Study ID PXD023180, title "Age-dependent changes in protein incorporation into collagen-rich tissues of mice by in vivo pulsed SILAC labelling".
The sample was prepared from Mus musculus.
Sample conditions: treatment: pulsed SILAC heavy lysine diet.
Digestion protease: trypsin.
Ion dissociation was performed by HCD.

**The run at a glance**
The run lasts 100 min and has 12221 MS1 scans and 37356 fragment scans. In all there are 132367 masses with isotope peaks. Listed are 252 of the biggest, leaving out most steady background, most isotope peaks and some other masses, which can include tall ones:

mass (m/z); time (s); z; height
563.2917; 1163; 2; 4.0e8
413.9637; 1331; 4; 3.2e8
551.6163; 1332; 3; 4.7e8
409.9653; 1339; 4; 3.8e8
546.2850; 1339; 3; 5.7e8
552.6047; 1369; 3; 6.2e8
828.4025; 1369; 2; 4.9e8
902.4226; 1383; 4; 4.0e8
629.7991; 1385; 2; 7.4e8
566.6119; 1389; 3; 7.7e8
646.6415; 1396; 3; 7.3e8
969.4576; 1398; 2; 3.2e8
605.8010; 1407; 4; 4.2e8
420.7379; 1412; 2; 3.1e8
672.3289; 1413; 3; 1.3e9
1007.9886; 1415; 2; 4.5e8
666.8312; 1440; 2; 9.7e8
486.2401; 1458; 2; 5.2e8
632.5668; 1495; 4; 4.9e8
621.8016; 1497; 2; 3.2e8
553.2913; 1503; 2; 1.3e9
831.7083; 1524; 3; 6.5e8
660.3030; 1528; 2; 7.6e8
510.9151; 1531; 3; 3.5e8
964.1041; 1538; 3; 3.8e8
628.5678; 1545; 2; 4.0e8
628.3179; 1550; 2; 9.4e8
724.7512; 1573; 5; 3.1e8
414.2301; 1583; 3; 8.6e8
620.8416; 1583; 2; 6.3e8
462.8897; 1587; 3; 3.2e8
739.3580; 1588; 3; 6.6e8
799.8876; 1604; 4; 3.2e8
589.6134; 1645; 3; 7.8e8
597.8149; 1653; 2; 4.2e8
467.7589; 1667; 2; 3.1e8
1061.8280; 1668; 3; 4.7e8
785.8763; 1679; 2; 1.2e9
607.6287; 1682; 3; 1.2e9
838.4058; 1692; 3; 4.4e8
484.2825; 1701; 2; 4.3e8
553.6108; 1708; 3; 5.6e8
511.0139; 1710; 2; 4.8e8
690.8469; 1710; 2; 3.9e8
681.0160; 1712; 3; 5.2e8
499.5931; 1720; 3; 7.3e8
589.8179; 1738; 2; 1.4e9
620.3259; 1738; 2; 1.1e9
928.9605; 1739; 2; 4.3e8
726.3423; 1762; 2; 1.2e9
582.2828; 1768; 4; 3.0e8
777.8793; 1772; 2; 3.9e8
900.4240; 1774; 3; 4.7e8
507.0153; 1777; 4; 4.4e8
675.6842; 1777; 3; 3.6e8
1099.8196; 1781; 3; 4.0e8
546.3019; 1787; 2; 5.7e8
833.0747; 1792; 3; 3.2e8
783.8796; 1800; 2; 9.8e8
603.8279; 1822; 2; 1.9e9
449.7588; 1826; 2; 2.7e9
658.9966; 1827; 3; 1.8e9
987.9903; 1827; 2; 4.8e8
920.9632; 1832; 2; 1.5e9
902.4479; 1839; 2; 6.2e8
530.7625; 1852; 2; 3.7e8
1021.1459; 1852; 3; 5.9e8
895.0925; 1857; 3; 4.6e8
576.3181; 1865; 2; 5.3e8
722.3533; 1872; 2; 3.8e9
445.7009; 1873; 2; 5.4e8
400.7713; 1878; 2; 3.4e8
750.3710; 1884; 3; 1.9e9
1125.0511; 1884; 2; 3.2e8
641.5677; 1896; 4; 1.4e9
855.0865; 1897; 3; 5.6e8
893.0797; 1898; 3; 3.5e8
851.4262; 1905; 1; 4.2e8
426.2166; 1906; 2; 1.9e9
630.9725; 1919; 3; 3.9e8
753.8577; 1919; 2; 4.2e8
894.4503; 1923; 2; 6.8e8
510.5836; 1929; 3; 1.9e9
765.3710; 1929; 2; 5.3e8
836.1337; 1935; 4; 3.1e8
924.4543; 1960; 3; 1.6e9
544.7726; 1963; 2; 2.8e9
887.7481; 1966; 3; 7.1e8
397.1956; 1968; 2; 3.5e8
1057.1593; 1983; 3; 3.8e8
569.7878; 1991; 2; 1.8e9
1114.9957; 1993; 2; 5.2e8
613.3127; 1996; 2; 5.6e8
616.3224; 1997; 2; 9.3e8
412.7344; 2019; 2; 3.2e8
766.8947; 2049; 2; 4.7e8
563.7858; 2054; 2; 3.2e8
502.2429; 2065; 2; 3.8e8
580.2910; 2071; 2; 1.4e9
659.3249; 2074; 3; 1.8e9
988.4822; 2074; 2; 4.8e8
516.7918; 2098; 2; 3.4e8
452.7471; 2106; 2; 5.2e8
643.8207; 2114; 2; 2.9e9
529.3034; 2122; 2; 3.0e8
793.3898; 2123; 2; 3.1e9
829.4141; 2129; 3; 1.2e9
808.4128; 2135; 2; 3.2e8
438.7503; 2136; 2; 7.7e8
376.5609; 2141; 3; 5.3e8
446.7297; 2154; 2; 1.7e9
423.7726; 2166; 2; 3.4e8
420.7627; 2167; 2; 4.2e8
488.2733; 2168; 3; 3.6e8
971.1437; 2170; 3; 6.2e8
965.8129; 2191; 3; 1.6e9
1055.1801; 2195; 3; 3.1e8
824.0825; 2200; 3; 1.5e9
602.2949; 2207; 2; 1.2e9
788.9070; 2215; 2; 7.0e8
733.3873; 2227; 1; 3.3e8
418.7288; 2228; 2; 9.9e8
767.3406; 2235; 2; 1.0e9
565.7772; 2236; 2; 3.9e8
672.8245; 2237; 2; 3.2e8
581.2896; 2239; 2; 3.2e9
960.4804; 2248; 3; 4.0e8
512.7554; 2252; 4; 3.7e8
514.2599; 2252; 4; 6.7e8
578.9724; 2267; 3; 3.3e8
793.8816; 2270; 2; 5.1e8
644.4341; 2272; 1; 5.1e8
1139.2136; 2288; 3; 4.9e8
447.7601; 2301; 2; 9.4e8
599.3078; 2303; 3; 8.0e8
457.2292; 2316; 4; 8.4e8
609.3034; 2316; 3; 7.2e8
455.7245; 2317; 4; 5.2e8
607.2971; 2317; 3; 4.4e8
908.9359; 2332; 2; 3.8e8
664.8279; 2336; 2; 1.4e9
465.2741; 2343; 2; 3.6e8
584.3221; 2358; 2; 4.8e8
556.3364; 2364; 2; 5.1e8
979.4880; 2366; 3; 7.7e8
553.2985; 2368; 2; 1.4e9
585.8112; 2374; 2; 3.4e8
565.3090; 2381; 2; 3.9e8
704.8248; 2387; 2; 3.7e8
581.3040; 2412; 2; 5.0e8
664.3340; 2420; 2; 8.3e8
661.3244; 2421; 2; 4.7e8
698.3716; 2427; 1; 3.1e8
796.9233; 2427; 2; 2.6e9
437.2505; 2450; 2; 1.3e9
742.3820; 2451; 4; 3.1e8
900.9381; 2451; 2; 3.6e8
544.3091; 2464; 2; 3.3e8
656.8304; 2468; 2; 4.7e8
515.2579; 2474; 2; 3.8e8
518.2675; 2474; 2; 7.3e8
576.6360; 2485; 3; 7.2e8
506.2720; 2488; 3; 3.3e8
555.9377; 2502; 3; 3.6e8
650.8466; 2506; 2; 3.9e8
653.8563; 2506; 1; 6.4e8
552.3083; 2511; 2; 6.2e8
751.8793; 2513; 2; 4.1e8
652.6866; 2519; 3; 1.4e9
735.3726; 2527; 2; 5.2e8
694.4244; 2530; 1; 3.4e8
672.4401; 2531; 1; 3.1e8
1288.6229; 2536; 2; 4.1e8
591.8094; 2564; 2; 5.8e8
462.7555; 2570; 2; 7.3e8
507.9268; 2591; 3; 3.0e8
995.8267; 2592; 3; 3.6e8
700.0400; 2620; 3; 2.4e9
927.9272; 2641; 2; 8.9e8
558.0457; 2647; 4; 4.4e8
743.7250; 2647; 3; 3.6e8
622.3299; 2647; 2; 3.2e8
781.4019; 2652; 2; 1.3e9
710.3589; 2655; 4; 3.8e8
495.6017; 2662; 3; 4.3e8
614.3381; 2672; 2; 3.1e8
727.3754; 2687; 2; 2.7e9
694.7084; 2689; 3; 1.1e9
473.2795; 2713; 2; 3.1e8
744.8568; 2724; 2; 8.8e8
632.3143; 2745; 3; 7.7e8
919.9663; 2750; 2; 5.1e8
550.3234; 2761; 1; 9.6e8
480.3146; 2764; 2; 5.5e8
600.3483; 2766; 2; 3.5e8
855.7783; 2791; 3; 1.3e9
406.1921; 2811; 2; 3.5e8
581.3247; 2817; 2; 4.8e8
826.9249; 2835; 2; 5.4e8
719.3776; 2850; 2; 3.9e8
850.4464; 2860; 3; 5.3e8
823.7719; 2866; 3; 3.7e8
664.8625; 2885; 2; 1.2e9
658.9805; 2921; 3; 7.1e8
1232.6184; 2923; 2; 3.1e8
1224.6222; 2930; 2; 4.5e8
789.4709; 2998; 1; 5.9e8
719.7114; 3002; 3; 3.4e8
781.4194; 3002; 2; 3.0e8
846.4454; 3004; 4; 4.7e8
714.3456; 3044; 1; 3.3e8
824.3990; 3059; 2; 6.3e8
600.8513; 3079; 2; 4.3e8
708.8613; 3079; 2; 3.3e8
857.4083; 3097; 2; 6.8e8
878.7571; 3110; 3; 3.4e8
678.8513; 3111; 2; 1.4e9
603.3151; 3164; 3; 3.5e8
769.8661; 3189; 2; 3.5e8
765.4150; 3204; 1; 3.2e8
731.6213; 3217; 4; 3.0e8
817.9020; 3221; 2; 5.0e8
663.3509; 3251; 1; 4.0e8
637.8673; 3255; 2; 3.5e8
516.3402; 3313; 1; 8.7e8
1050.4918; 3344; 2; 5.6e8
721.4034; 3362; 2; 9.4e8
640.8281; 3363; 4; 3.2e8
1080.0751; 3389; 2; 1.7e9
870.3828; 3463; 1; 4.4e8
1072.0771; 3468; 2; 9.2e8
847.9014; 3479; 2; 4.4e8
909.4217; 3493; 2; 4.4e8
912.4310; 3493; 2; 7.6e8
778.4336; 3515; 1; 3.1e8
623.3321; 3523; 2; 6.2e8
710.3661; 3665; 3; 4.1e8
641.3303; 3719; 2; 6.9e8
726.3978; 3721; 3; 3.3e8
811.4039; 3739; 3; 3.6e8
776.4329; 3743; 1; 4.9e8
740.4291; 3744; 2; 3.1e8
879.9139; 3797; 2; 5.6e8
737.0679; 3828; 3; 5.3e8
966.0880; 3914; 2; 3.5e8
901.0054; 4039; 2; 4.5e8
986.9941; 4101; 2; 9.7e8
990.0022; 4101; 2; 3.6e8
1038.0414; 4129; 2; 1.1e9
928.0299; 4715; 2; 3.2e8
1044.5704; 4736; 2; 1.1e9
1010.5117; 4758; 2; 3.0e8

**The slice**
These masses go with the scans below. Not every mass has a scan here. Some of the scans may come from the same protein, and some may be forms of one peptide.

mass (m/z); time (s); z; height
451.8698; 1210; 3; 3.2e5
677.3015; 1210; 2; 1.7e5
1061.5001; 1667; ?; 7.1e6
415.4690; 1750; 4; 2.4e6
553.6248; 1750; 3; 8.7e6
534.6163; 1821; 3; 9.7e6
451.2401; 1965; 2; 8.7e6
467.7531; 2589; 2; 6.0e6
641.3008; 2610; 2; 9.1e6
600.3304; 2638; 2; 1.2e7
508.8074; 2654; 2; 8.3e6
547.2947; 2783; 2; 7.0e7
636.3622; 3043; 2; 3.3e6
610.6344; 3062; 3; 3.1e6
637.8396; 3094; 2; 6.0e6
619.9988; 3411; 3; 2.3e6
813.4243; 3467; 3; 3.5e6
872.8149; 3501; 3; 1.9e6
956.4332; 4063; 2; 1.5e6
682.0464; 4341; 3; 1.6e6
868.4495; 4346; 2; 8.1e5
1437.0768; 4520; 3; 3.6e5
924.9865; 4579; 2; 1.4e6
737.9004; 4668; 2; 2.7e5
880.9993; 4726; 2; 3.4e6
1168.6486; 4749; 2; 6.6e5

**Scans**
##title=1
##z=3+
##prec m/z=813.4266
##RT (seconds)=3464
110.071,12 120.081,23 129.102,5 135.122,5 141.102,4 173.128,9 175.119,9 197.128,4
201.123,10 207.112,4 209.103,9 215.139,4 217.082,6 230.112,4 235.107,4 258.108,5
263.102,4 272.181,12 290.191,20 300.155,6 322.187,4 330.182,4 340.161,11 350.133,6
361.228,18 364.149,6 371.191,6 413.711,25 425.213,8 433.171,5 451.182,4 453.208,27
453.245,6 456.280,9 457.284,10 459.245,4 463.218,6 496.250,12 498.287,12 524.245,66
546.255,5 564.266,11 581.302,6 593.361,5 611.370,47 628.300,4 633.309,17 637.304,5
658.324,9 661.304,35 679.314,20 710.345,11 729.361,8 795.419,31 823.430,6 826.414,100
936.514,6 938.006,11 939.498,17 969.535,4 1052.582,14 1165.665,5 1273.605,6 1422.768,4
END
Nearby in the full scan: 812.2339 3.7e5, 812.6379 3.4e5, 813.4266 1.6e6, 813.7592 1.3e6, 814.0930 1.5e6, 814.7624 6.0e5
Peak assignments: 175.119 y1 +R; 658.324 y6; 729.361 y7 +A; 826.414 y8 +P; 413.711 y8++; 939.498 y9 +L; 1052.582 y10 +L; 1165.665 y11 +I; 1422.768 y13 +QE; 938.006 y18++; 201.123 b2 +LS; 463.218 b4 +FD; 564.266 b5 +T; 1273.605 b12; 330.182 b3-H2O; 546.255 b5-H2O; 173.128 a2; 230.112 int. AGT; 340.161 int. PGGQ; 350.133 int. SFD; 364.149 int. FDT; 371.191 int. IQE; 451.182 int. SFDT; 453.245 int. PGGQI; 581.302 int. PGGQIQ; 110.071 H immonium; 120.081 F immonium
Candidate: LSFDTPGGQIQEILLPAGTTSHR (99%)

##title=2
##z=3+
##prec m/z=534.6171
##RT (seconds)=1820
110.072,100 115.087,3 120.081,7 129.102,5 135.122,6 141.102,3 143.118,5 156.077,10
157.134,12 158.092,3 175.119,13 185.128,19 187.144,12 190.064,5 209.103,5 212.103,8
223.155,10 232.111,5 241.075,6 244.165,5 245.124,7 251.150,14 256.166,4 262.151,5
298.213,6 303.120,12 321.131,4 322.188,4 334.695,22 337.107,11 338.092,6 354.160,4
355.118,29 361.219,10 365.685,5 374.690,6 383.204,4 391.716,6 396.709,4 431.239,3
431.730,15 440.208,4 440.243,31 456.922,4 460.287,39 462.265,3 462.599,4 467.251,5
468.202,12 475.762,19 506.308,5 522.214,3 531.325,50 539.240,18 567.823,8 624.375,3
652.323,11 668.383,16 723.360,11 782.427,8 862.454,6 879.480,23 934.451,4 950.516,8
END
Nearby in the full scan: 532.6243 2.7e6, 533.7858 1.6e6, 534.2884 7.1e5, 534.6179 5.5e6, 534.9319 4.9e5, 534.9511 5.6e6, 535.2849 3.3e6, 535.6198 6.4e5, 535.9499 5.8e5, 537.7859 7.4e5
Peak assignments: 175.119 y1 +R; 262.151 y2 +S; 361.219 y3 +V; 460.287 y4 +V; 531.325 y5 +A; 668.383 y6 +H; 334.695 y6++; 782.427 y7 +N; 391.716 y7++; 879.480 y8 +P; 440.243 y8++; 950.516 y9 +A; 475.762 y9++; 567.823 y11++ +AI; 462.265 y13+++ +HL; 355.118 b3 +NCH; 468.202 b4 +L; 539.240 b5 +A; 652.323 b6 +I; 723.360 b7 +A; 934.451 b9 +PN; 158.092 y1-NH3; 245.124 y2-NH3; 383.204 y7-NH3++; 862.454 y8-NH3; 431.239 y8-H2O++; 431.730 y8-NH3++; 467.251 y9-NH3++; 337.107 b3-H2O; 338.092 b3-NH3; 522.214 b5-NH3; 190.064 a2; 440.208 a4; 157.134 int. LA-CO; 185.128 int. LA; 209.103 int. HA; 212.103 int. PN; 223.155 int. HL-CO; 241.075 int. CH; 251.150 int. HL; 256.166 int. AIA; 298.213 int. LAI; 322.188 int. HLA; 354.160 int. CHL; 110.072 H immonium; 462.599 y13+++ 13C
Candidate: NCHLAIAPNHAVVSR (99%)

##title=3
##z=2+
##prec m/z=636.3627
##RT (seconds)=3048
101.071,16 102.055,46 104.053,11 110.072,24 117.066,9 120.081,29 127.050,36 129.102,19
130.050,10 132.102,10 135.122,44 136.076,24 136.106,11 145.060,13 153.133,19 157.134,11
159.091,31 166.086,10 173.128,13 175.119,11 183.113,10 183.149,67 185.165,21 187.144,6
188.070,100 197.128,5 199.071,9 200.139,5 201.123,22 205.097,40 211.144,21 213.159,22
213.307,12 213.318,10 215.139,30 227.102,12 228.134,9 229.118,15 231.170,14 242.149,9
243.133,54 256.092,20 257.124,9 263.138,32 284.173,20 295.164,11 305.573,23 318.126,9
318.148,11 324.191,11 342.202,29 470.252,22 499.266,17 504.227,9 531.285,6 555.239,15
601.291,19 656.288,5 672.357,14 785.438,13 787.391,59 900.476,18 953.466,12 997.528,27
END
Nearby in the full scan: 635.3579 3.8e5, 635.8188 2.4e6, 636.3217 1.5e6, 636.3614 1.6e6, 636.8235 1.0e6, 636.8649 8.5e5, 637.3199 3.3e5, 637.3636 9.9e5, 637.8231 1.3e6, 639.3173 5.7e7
Peak assignments: 132.102 y1 +L; 231.170 y2 +V; 672.357 b6; 785.438 b7 +L; 213.159 y2-H2O; 342.202 y3-NH3; 470.252 y4-NH3; 199.071 b2-H2O; 101.071 Q immonium; 102.055 E immonium
Candidate: TDKVEVLQQVL (65%)

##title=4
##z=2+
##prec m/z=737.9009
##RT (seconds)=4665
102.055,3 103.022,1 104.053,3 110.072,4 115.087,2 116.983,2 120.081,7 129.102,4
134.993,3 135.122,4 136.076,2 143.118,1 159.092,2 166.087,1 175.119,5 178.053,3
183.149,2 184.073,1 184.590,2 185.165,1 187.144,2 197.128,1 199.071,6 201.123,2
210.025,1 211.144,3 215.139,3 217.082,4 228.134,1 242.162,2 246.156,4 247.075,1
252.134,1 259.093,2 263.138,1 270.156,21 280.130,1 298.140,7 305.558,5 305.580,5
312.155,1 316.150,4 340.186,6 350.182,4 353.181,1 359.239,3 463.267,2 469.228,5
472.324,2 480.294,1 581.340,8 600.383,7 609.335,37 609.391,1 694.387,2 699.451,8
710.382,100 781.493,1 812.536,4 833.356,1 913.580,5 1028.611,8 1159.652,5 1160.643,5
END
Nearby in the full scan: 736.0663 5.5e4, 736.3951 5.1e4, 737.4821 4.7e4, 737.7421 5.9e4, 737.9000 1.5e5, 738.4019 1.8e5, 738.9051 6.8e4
Peak assignments: 175.119 y1 +R; 246.156 y2 +A; 359.239 y3 +L; 472.324 y4 +I; 600.383 y5 +Q; 699.451 y6 +V; 812.536 y7 +L; 913.580 y8 +T; 1028.611 y9 +D; 1159.652 y10 +M; 217.082 b2 +ES; 316.150 b3 +V; 199.071 b2-H2O; 298.140 b3-H2O; 102.055 a1; 104.053 M immonium
Candidate: ESVMDTLVQILAR (99%)

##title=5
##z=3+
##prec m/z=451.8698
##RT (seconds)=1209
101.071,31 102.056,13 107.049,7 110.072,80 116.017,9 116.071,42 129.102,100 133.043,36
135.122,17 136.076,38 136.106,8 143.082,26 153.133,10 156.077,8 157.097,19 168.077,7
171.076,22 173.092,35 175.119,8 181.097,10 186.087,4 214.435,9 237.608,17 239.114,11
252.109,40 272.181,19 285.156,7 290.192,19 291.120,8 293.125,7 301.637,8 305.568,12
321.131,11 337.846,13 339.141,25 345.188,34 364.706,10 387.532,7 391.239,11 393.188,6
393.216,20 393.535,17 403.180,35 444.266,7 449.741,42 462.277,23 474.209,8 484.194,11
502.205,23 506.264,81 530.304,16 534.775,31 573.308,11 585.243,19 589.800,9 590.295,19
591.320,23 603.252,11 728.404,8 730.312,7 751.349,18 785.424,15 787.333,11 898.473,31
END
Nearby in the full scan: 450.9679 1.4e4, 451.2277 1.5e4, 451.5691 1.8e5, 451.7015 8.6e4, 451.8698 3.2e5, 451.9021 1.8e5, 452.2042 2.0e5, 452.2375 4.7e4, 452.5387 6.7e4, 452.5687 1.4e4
Peak assignments: 153.133 y1 +K(+6.02); 290.192 y2 +H; 391.239 y3 +T; 462.277 y4 +A; 591.320 y5 +E; 751.349 y6 +C(+57.02); 252.109 b2 +HN; 339.141 b3 +S; 502.205 b4 +Y; 603.252 b5 +T; 135.122 y1-H2O; 136.106 y1-NH3; 272.181 y2-H2O; 444.266 y4-H2O; 573.308 y5-H2O; 321.131 b3-H2O; 484.194 b4-H2O; 585.243 b5-H2O; 293.125 b5-H2O++; 474.209 a4; 102.056 E immonium; 110.072 H immonium; 133.043 C(cam) immonium; 136.076 Y immonium
Candidate: HNSYTC(+57.02)EATHK(+6.02) (99%)

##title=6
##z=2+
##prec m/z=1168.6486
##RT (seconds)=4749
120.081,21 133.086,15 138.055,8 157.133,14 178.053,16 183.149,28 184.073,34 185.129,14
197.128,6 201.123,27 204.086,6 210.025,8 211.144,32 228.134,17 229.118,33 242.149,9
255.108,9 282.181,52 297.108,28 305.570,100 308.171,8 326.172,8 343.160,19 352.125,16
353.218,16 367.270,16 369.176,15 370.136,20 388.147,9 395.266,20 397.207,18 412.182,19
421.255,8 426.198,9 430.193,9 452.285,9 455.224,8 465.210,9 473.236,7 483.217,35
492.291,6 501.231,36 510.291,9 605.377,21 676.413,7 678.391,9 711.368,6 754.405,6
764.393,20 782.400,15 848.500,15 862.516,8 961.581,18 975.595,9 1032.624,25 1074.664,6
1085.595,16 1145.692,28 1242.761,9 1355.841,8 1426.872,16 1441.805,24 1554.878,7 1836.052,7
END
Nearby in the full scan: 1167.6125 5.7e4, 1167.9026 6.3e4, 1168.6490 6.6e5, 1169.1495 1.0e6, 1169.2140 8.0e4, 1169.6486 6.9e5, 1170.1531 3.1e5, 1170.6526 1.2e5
Peak assignments: 297.108 y2 +DY; 1085.595 y10; 1441.805 y14; 1554.878 y15 +I; 1836.052 y18 +PLA; 229.118 b2 +DL; 343.160 b4 +GG; 430.193 b5 +S; 501.231 b6 +A; 711.368 b8 +PL; 782.400 b9 +A; 412.182 b5-H2O; 483.217 b6-H2O; 764.393 b9-H2O; 201.123 a2; 473.236 a6; 754.405 a9; 228.134 int. LGG; 242.149 int. AIG; 282.181 int. APL; 308.171 int. LGH; 353.218 int. APLA; 395.266 int. PLAI; 421.255 int. LGHL; 452.285 int. PLAIG
Candidate: DLGGSAPLAIGLSVALGHLLAIDY (90%)

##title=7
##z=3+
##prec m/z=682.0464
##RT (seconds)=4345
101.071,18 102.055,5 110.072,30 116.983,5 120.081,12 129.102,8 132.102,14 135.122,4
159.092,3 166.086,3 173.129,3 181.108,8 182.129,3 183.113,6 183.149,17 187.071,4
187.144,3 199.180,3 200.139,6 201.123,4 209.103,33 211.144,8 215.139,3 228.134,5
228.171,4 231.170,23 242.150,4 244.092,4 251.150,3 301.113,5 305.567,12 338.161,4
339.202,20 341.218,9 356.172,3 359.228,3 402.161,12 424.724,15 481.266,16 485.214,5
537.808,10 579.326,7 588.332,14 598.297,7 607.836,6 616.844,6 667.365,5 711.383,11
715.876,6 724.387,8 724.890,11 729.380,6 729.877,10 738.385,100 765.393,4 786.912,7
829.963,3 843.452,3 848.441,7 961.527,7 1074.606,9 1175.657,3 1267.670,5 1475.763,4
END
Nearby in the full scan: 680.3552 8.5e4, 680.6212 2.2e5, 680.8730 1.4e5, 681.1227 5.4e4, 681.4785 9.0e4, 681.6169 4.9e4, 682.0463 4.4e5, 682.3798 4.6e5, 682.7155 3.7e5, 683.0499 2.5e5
Peak assignments: 132.102 y1 +L; 231.170 y2 +V; 359.228 y3 +Q; 209.103 b2 +HA; 356.172 b3 +F; 485.214 b4 +E; 598.297 b5 +I; 711.383 b6 +I; 848.441 b7 +H; 424.724 b7++; 961.527 b8 +L; 481.266 b8++; 1074.606 b9 +L; 537.808 b9++; 1175.657 b10 +T; 588.332 b10++; 616.844 b11++ +G; 1475.763 b13 +EN; 738.385 b13++; 786.912 b14++ +P; 843.452 b15++ +L; 341.218 y3-H2O; 338.161 b3-H2O; 579.326 b10-H2O++; 607.836 b11-H2O++; 729.380 b13-H2O++; 729.877 b13-NH3++; 181.108 a2; 183.149 int. PL-CO; 187.071 int. GE; 187.144 int. LT-CO; 200.139 int. QV-CO; 211.144 int. PL; 215.139 int. LT; 228.134 int. QV; 242.150 int. LQ; 244.092 int. EN; 251.150 int. IH; 301.113 int. GEN; 339.202 int. PLQ; 402.161 int. TGEN; 101.071 Q immonium; 102.055 E immonium; 110.072 H immonium; 120.081 F immonium
Candidate: HAFEIIHLLTGENPLQVL (99%)

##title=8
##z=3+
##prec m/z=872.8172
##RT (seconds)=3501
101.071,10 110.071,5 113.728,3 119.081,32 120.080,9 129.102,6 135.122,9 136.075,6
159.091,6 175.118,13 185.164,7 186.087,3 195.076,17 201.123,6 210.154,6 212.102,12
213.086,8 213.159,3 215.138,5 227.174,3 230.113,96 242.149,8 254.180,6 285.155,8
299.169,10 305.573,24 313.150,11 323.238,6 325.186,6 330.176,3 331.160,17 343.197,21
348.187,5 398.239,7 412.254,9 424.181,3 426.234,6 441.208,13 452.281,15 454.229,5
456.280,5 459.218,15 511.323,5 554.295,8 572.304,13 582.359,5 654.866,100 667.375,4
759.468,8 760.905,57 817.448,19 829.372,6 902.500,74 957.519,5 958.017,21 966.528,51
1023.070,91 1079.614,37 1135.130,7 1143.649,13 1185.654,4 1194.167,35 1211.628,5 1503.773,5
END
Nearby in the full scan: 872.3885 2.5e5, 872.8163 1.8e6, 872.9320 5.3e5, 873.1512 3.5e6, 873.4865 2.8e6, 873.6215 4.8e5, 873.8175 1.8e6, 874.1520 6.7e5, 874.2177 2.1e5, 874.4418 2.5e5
Peak assignments: 175.118 y1 +R; 759.468 y7; 654.866 y11++; 760.905 y13++ +PD; 817.448 y14++ +I; 902.500 y16++ +GL; 966.528 y17++ +Q; 1023.070 y18++ +L; 1079.614 y19++ +I; 1143.649 y20++ +Q; 1194.167 y21++ +T; 230.113 b2 +TQ; 331.160 b3 +T; 459.218 b4 +Q; 572.304 b5 +I; 1503.773 y13-NH3; 957.519 y17-H2O++; 958.017 y17-NH3++; 1135.130 y20-NH3++; 1185.654 y21-NH3++; 212.102 b2-H2O; 213.086 b2-NH3; 313.150 b3-H2O; 441.208 b4-H2O; 554.295 b5-H2O; 667.375 b6-H2O; 186.087 int. QG; 201.123 int. VT; 227.174 int. IL; 242.149 int. QI; 299.169 int. LQG; 325.186 int. TQI-H2O; 343.197 int. TQI; 412.254 int. ILQG; 456.280 int. TQIL; 101.071 Q immonium; 136.075 Y immonium
Candidate: TQTQILQGLIPDTRYEVTVVSVR (99%)

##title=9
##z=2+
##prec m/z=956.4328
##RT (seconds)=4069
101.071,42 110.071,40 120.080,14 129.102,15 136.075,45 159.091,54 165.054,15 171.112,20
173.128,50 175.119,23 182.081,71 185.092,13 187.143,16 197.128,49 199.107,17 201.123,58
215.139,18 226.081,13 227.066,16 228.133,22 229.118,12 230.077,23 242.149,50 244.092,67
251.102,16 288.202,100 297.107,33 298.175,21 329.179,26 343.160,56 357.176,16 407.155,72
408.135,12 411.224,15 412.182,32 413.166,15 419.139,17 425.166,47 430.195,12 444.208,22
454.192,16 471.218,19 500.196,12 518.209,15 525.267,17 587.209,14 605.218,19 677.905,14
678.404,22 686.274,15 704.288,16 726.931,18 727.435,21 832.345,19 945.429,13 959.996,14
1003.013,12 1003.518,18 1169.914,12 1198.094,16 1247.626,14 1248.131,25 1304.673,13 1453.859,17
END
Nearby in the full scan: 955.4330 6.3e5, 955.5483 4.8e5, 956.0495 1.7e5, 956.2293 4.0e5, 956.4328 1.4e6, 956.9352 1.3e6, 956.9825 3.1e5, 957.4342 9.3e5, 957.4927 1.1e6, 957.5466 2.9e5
Peak assignments: 182.081 y1 +Y; 297.107 y2 +D; 425.166 y3 +Q; 605.218 b5; 704.288 b6 +V; 832.345 b7 +Q; 945.429 b8 +I; 407.155 y3-H2O; 408.135 y3-NH3; 587.209 b5-H2O; 686.274 b6-H2O; 329.179 int. SLQ; 343.160 int. DVQ; 357.176 int. LQD; 419.139 int. STDD; 430.195 int. NDIS; 444.208 int. SLQD; 471.218 int. QIND; 101.071 Q immonium; 136.075 Y immonium; 159.091 W immonium
Candidate: WSTDDVQINDISLQDY (90%)

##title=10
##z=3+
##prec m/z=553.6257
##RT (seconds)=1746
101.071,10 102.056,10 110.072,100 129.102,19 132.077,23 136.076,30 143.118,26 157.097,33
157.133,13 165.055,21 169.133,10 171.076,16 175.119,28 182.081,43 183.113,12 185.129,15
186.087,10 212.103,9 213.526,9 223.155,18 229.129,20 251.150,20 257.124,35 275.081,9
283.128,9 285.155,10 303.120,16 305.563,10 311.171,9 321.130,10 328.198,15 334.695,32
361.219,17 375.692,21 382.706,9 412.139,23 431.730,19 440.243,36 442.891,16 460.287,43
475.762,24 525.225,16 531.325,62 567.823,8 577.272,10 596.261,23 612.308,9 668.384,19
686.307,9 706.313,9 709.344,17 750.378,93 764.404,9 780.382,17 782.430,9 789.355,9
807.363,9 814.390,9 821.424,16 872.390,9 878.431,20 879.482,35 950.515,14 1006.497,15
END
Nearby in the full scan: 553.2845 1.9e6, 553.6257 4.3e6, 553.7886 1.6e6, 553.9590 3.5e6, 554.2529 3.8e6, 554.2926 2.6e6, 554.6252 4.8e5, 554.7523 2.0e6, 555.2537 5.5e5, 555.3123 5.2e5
Relative to scan 2, this peptide measures about 57.03 Da heavier. The peaks in common include that scan's y6, y6++, y7, y8, y8++, y9, y9++ and y11++. Shifted by that mass: scan 2's b3 to 412.139, b4 to 525.225, b5 to 596.261, b6 to 709.344, b7 to 780.382.
Peak assignments: 175.119 y1 +R; 361.219 y3 +VS; 460.287 y4 +V; 531.325 y5 +A; 668.384 y6 +H; 334.695 y6++; 782.430 y7 +N; 879.482 y8 +P; 440.243 y8++; 950.515 y9 +A; 475.762 y9++; 567.823 y11++ +AI; 275.081 b2 +NC(+57.02); 412.139 b3 +H; 525.225 b4 +L; 596.261 b5 +A; 709.344 b6 +I; 780.382 b7 +A; 431.730 y8-NH3++; 157.133 int. LA-CO; 185.129 int. LA; 212.103 int. PN; 223.155 int. HL-CO; 251.150 int. HL; 110.072 H immonium
Candidate: NC(+57.02)HLAIAPNHAVVSR (99%)

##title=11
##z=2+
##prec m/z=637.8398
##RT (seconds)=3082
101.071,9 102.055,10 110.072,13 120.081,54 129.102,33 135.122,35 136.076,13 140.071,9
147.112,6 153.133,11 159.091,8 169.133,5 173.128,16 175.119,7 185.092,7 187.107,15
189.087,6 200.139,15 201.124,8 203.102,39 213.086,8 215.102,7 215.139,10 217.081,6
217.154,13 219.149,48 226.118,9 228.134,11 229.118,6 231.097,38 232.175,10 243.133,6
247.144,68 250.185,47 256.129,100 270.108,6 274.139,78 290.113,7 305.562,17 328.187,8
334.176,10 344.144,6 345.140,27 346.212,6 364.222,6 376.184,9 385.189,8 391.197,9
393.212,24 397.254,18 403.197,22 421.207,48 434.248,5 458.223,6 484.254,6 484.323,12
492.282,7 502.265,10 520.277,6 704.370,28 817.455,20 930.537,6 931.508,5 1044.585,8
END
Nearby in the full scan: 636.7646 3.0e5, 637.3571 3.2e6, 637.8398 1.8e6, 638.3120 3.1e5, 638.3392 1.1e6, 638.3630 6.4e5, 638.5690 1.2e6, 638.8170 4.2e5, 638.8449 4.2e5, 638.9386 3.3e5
Peak assignments: 153.133 y1 +K(+6.02); 250.185 y2 +P; 397.254 y3 +F; 704.370 y6 +GSY; 817.455 y7 +L; 930.537 y8 +L; 1044.585 y9 +N; 231.097 b2 +TE; 345.140 b3 +N; 458.223 b4 +L; 135.122 y1-H2O; 232.175 y2-H2O; 213.086 b2-H2O; 203.102 a2; 421.207 int. LGSY; 102.055 E immonium; 120.081 F immonium; 136.076 Y immonium
Candidate: TENLLGSYFPK(+6.02) (99%)

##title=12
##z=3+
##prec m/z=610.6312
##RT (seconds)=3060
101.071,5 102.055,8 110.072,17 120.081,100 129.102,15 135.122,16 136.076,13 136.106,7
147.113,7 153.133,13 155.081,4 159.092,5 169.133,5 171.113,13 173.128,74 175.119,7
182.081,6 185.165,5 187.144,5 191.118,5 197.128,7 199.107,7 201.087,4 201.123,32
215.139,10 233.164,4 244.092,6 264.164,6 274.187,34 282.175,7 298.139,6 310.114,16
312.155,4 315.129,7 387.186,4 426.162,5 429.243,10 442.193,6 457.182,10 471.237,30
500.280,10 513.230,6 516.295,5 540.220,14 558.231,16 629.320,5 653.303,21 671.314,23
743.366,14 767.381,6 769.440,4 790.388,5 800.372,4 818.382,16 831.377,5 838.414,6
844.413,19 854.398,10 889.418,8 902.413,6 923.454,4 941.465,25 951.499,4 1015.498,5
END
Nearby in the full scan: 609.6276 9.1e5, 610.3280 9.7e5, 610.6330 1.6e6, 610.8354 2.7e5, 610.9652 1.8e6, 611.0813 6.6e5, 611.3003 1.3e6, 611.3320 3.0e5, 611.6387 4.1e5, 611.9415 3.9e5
Peak assignments: 153.133 y1 +K(+6.02); 282.175 y2 +E; 429.243 y3 +F; 500.280 y4 +A; 629.320 y5 +E; 743.366 y6 +N; 844.413 y7 +T; 941.465 y8 +P; 471.237 y8++; 310.114 b3 +DGH; 457.182 b4 +F; 558.231 b5 +T; 671.314 b6 +L; 818.382 b7 +F; 889.418 b8 +A; 135.122 y1-H2O; 136.106 y1-NH3; 264.164 y2-H2O; 923.454 y8-H2O; 540.220 b5-H2O; 653.303 b6-H2O; 800.372 b7-H2O; 790.388 a7; 171.113 int. PT-CO; 187.144 int. TL-CO; 197.128 int. TL-H2O; 199.107 int. PT; 201.087 int. EA; 215.139 int. TL; 244.092 int. NE; 315.129 int. NEA; 442.193 int. PTNE; 513.230 int. PTNEA; 102.055 E immonium; 110.072 H immonium; 120.081 F immonium
Candidate: DGHFTLFAPTNEAFEK(+6.02) (99%)

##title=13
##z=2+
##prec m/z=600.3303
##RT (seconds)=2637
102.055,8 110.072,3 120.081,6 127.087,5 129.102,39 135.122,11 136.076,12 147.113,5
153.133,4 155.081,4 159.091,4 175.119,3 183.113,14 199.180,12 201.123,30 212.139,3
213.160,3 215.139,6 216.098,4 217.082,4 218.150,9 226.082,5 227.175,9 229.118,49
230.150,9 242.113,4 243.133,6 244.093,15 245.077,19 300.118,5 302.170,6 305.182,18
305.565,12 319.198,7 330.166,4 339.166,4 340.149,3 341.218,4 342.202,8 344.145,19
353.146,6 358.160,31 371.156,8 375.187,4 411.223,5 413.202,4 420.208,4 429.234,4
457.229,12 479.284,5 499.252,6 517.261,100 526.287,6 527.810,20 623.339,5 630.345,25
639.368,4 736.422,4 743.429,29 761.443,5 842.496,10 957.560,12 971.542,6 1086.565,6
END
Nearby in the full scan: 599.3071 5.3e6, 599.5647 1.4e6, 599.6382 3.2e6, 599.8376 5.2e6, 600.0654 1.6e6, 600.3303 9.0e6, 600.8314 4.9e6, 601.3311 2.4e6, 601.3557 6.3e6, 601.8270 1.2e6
Peak assignments: 147.113 y1 +K; 218.150 y2 +A; 305.182 y3 +S; 420.208 y4 +D; 517.261 y5 +P; 630.345 y6 +I; 743.429 y7 +L; 842.496 y8 +V; 971.542 y9 +E; 1086.565 y10 +D; 229.118 b2 +ID; 358.160 b3 +E; 457.229 b4 +V; 129.102 y1-H2O; 499.252 y5-H2O; 340.149 b3-H2O; 201.123 a2; 330.166 a3; 429.234 a4; 199.180 int. LI-CO; 213.160 int. VL; 217.082 int. DE-CO; 227.175 int. LI; 245.077 int. DE; 300.118 int. PDS; 342.202 int. EVL; 344.145 int. DEV; 371.156 int. PDSA; 413.202 int. IPDS; 102.055 E immonium
Candidate: IDEVLIPDSAK (99%)

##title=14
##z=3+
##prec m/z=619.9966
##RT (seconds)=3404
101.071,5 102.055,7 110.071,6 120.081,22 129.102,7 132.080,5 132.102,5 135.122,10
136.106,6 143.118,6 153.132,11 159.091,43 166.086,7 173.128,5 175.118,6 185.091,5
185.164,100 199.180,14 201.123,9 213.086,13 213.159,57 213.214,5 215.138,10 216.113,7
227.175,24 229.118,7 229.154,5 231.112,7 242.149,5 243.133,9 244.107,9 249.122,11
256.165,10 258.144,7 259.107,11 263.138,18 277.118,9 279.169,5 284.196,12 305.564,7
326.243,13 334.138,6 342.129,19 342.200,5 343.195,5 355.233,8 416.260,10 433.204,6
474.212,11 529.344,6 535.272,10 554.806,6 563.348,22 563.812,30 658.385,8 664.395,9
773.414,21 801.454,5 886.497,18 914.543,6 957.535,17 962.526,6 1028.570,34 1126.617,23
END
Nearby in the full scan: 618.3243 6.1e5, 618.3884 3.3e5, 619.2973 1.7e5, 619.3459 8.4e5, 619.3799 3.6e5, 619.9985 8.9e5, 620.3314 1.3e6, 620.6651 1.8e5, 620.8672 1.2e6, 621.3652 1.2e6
Peak assignments: 153.132 y1 +K(+6.02); 563.348 y5; 664.395 y6 +T; 801.454 y7 +H; 914.543 y8 +L; 1126.617 y10 +PD; 563.812 y10++; 213.159 b2 +VL; 342.200 b3 +E; 135.122 y1-H2O; 136.106 y1-NH3; 554.806 y10-H2O++; 185.164 a2; 185.091 int. PD-CO; 201.123 int. DL-CO; 213.086 int. PD; 215.138 int. LE-CO; 216.113 int. GW-CO; 229.118 int. DL; 243.133 int. LE; 244.107 int. GW; 249.122 int. EF-CO; 259.107 int. EF-H2O; 277.118 int. EF; 334.138 int. EFG; 102.055 E immonium; 110.071 H immonium; 120.081 F immonium; 159.091 W immonium
Candidate: VLEFGWPDLHTPALEK(+6.02) (99%)

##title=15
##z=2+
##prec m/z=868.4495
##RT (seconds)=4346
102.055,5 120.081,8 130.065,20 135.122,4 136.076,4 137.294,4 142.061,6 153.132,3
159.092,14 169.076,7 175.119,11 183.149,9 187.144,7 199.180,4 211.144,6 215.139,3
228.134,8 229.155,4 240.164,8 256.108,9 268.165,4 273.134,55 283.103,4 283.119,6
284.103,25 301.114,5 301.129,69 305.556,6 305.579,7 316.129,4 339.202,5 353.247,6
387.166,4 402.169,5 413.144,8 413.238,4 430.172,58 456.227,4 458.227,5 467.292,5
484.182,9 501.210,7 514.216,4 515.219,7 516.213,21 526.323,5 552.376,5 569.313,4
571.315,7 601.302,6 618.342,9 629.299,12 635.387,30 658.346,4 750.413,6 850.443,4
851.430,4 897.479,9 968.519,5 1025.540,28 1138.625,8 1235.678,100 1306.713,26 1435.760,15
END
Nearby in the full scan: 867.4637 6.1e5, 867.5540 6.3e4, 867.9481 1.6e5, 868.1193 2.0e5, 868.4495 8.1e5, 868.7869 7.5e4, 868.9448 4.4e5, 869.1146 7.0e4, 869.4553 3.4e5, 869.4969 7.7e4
Peak assignments: 175.119 y1 +R; 635.387 y5; 750.413 y6 +D; 897.479 y7 +F; 968.519 y8 +A; 1025.540 y9 +G; 1138.625 y10 +L; 1235.678 y11 +P; 618.342 y11++; 1306.713 y12 +A; 1435.760 y13 +E; 301.129 b2 +NW; 430.172 b3 +E; 501.210 b4 +A; 283.119 b2-H2O; 284.103 b2-NH3; 413.144 b3-NH3; 484.182 b4-NH3; 273.134 a2; 183.149 int. PL-CO; 211.144 int. PL; 268.165 int. PLG; 316.129 int. WE; 339.202 int. APLG; 387.166 int. WEA; 102.055 E immonium; 120.081 F immonium; 159.092 W immonium
Candidate: NWEAPLGAFDSFLLR (90%)

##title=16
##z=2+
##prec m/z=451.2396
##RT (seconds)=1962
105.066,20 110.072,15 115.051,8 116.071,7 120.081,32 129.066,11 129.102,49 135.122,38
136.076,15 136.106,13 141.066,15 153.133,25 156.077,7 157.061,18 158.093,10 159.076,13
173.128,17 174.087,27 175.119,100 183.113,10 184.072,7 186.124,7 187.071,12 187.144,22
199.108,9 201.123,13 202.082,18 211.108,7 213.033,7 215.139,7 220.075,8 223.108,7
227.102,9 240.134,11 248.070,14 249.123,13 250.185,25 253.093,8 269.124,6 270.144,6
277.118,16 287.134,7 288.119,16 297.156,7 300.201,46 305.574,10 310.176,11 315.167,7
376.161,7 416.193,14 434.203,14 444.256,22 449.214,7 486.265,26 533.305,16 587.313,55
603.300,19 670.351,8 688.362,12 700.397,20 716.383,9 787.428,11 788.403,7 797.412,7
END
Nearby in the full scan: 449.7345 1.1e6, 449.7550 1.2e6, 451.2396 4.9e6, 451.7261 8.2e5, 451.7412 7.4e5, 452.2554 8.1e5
Peak assignments: 153.133 y1 +K(+6.02); 587.313 y5; 700.397 y6 +L; 787.428 y7 +S; 202.082 b2 +NS; 315.167 b3 +L; 135.122 y1-H2O; 136.106 y1-NH3; 184.072 b2-H2O; 297.156 b3-H2O; 174.087 a2
Candidate: NSLSSIM(+15.99)K(+6.02) (99%)

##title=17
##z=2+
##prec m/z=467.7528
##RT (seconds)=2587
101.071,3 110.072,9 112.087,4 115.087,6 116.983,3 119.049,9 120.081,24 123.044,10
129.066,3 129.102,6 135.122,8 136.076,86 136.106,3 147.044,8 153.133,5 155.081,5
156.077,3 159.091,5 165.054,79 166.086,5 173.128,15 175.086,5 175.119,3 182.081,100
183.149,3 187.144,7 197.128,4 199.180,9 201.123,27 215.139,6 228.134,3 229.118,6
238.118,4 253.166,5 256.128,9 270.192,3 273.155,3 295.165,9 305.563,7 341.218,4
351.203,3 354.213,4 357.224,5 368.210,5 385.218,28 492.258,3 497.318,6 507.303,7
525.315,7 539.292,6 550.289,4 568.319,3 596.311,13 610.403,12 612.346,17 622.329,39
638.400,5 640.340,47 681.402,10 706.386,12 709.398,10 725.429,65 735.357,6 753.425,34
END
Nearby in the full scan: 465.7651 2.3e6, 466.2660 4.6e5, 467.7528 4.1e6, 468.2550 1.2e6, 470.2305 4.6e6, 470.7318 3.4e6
Peak assignments: 182.081 y1 +Y; 295.165 y2 +L; 550.289 y5 +PGT; 706.386 y6 +R; 229.118 b2 +DL; 385.218 b3 +R; 539.292 b5 +PG; 640.340 b6 +T; 753.425 b7 +L; 622.329 b6-H2O; 368.210 b7-H2O++; 201.123 a2; 357.224 a3; 612.346 a6; 725.429 a7; 155.081 int. PG; 187.144 int. TL-CO; 197.128 int. TL-H2O; 215.139 int. TL; 238.118 int. PGT-H2O; 256.128 int. PGT; 270.192 int. LR; 112.087 R-NH3 immonium; 136.076 Y immonium
Candidate: DLRPGTLY (95%)

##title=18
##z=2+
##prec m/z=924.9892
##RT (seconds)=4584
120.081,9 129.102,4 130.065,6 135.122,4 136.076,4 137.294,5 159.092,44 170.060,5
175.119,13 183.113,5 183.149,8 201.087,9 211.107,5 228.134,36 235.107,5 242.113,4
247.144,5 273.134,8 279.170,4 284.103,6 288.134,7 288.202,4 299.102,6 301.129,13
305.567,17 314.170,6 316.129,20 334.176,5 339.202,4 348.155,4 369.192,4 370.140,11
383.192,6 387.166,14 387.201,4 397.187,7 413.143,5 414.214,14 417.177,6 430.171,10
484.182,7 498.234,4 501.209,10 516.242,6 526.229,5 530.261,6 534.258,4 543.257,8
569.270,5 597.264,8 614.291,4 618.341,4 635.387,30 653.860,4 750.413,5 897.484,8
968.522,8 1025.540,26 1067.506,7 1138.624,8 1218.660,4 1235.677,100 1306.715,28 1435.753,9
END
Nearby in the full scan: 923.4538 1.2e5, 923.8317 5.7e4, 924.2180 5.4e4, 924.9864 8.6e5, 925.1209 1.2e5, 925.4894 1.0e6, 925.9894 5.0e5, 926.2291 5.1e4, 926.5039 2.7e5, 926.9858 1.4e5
Compared with scan 15, the neutral mass is about 113.08 Da heavier. The peaks in common include that scan's y7, y8, y9, y10, y11, y11++, y12 and y13. Moved by the same mass: scan 15's b2 to 414.214 (b3 here), b3 to 543.257 (b4 here), b4 to 614.291 (b5 here).
Peak assignments: 175.119 y1 +R; 288.202 y2 +L; 635.387 y5 +SFL; 750.413 y6 +D; 897.484 y7 +F; 968.522 y8 +A; 1025.540 y9 +G; 1138.624 y10 +L; 1235.677 y11 +P; 618.341 y11++; 1306.715 y12 +A; 653.860 y12++; 1435.753 y13 +E; 228.134 b2 +LN; 414.214 b3 +W; 543.257 b4 +E; 614.291 b5 +A; 1218.660 y11-NH3; 211.107 b2-NH3; 397.187 b3-NH3; 526.229 b4-NH3; 597.264 b5-NH3; 201.087 int. EA; 235.107 int. SF; 273.134 int. NW-CO; 288.134 int. WE-CO; 301.129 int. NW; 316.129 int. WE; 339.202 int. APLG; 387.166 int. WEA; 430.171 int. NWE; 501.209 int. NWEA; 120.081 F immonium; 159.092 W immonium
Candidate: LNWEAPLGAFDSFLLR (99%)

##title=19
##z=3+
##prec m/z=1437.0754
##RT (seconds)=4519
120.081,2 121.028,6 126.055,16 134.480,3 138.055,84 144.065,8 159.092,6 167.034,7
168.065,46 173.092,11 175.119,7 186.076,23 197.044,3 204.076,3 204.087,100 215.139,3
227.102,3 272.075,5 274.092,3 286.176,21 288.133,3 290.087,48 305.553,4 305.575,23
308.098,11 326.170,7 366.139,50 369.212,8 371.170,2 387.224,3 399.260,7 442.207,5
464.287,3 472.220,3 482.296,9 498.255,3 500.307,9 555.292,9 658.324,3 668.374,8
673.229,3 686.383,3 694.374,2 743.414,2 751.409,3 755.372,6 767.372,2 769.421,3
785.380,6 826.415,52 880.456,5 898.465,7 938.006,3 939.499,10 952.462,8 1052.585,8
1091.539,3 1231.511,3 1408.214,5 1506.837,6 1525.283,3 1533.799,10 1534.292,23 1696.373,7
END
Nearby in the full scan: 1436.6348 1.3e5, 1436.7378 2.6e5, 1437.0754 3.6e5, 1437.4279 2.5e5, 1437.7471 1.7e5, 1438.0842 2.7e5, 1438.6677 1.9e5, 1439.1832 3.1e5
Peak assignments: 175.119 y1 +R; 658.324 y6; 826.415 y8 +PA; 939.499 y9 +L; 1052.585 y10 +L; 938.006 y18++; 1533.799 y29++; 1696.373 y32++ +PEV; 173.092 b2 +TA; 286.176 b3 +L; 399.260 b4 +L; 500.307 b5 +T; 686.383 b6 +W; 1525.283 y29-NH3++; 482.296 b5-H2O; 668.374 b6-H2O; 769.421 b7-H2O; 898.465 b8-H2O; 326.170 int. PEV; 120.081 F immonium; 159.092 W immonium; 1534.292 y29++ 13C
Candidate: TALLTWTEPEVPPTGYLLSFDTPGGQIQEILLPAGTTSHR via the M+2 peak (85%)

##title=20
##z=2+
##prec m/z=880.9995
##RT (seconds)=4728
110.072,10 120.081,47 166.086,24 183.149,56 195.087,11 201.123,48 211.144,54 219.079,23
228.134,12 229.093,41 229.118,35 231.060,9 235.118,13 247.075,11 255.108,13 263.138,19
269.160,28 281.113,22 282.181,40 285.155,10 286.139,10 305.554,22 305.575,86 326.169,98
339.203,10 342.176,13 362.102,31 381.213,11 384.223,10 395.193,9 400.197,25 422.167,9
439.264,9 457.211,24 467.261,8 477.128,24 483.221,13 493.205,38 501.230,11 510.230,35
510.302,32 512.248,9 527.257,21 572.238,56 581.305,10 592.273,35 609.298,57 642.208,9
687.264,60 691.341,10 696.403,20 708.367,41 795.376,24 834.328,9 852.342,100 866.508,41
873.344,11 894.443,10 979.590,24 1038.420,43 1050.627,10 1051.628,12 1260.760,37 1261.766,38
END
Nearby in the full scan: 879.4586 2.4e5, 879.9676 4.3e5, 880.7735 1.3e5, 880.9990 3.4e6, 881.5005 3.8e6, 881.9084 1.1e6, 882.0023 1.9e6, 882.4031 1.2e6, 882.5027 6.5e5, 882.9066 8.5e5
Against scan 6, the neutral mass is about 575.30 Da lighter. The peaks in common include that scan's b2 and b6. Moved by the same mass: scan 6's y10 to 510.302 (y5 here), y14 to 866.508 (y9 here), y15 to 979.590 (y10 here), y18 to 1260.760 (y13 here).
Peak assignments: 269.160 y2 +HL; 439.264 y4 +LG; 510.302 y5 +A; 696.403 y7 +SV; 866.508 y9 +GL; 979.590 y10 +I; 1050.627 y11 +A; 1260.760 y13 +PL; 229.118 b2 +DL; 286.139 b3 +G; 501.230 b6 +GSA; 483.221 b6-H2O; 201.123 a2; 110.072 H immonium; 1051.628 y11 13C; 1261.766 y13 13C
Candidate: DLGGSAPLAIGLSVALGHL (99%)

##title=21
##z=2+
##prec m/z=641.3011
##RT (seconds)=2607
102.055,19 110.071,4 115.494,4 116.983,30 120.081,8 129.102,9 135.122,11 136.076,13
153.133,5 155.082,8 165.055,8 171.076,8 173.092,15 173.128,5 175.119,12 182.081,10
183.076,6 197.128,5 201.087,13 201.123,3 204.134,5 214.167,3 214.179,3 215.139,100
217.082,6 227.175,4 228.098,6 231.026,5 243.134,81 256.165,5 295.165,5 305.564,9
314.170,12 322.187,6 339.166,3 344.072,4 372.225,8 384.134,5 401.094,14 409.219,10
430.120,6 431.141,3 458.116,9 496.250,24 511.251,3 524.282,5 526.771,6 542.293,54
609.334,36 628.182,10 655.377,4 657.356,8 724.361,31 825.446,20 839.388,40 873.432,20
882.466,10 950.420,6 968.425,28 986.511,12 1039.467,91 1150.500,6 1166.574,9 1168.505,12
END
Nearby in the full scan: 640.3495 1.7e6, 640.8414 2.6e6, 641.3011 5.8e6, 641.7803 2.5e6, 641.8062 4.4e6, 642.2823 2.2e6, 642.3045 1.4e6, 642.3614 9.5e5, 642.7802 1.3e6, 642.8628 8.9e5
Peak assignments: 175.119 y1 +R; 322.187 y2 +F; 409.219 y3 +S; 496.250 y4 +S; 609.334 y5 +L; 724.361 y6 +D; 839.388 y7 +D; 968.425 y8 +E; 1039.467 y9 +A; 1168.505 y10 +E; 243.134 b2 +LE; 314.170 b3 +A; 950.420 y8-H2O; 1150.500 y10-H2O; 215.139 a2; 173.092 int. EA-CO; 173.128 int. LS-CO; 183.076 int. EA-H2O; 201.087 int. EA; 201.123 int. LS; 431.141 int. AEDD; 102.055 E immonium; 120.081 F immonium
Candidate: LEAEDDLSSFR (99%)

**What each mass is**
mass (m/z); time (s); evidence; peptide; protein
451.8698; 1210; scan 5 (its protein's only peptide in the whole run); HNSYTC(+57.02)EATHK(+6.02); Igkc (rests on one peptide)
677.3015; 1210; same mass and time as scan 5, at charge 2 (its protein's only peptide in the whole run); HNSYTC(+57.02)EATHK(+6.02); Igkc (rests on one peptide)
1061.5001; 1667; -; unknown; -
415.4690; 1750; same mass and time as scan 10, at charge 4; NC(+57.02)HLAIAPNHAVVSR; Ltf
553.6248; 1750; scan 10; NC(+57.02)HLAIAPNHAVVSR; Ltf
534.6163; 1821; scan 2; NCHLAIAPNHAVVSR; Ltf
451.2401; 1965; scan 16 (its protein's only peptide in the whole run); NSLSSIM(+15.99)K(+6.02); Tigd4 (rests on one peptide)
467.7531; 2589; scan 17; DLRPGTLY; Tnxb
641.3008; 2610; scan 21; LEAEDDLSSFR; Postn
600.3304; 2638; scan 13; IDEVLIPDSAK; Postn
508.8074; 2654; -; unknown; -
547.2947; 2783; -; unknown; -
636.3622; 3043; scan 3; TDKVEVLQQVL (uncertain); Ltf, if the peptide is right
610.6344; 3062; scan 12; DGHFTLFAPTNEAFEK(+6.02); Postn
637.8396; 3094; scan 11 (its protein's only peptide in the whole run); TENLLGSYFPK(+6.02); Psme1 (rests on one peptide)
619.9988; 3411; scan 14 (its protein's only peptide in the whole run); VLEFGWPDLHTPALEK(+6.02); Tns1 (rests on one peptide)
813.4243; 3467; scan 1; LSFDTPGGQIQEILLPAGTTSHR; Tnxb
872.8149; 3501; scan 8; TQTQILQGLIPDTRYEVTVVSVR; Tnxb
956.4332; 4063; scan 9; WSTDDVQINDISLQDY; Rps5
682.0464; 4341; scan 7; HAFEIIHLLTGENPLQVL; Rps5
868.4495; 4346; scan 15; NWEAPLGAFDSFLLR; Tnxb
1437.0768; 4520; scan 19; TALLTWTEPEVPPTGYLLSFDTPGGQIQEILLPAGTTSHR via the M+2 peak; Tnxb
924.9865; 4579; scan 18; LNWEAPLGAFDSFLLR; Tnxb
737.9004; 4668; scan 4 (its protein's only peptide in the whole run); ESVMDTLVQILAR; Dnase1l1 (rests on one peptide)
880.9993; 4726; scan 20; DLGGSAPLAIGLSVALGHL; Aqp1
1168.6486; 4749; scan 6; DLGGSAPLAIGLSVALGHLLAIDY; Aqp1

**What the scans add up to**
- Scans 1, 8, 15, 17, 18 and 19: 6 peptides of Tenascin XB (Tnxb, A0A5F8MPH8). These scans cover residues 3785-3800, 3834-3841, 3919-3941 and 4060-4099 of its 4356 residues.
- Scans 6 and 20: 2 peptides of Aquaporin-1 (Aqp1, Q02013). These scans cover residues 163-186 of its 269 residues.
- Scans 7 and 9: 2 peptides of Small ribosomal subunit protein uS7 (Rps5, P97461). These scans cover residues 23-38 and 95-112 of its 204 residues.
- Scans 12, 13 and 21: 3 peptides of Periostin (Postn, Q62009). These scans cover residues 243-253, 268-283 and 363-373 of its 838 residues.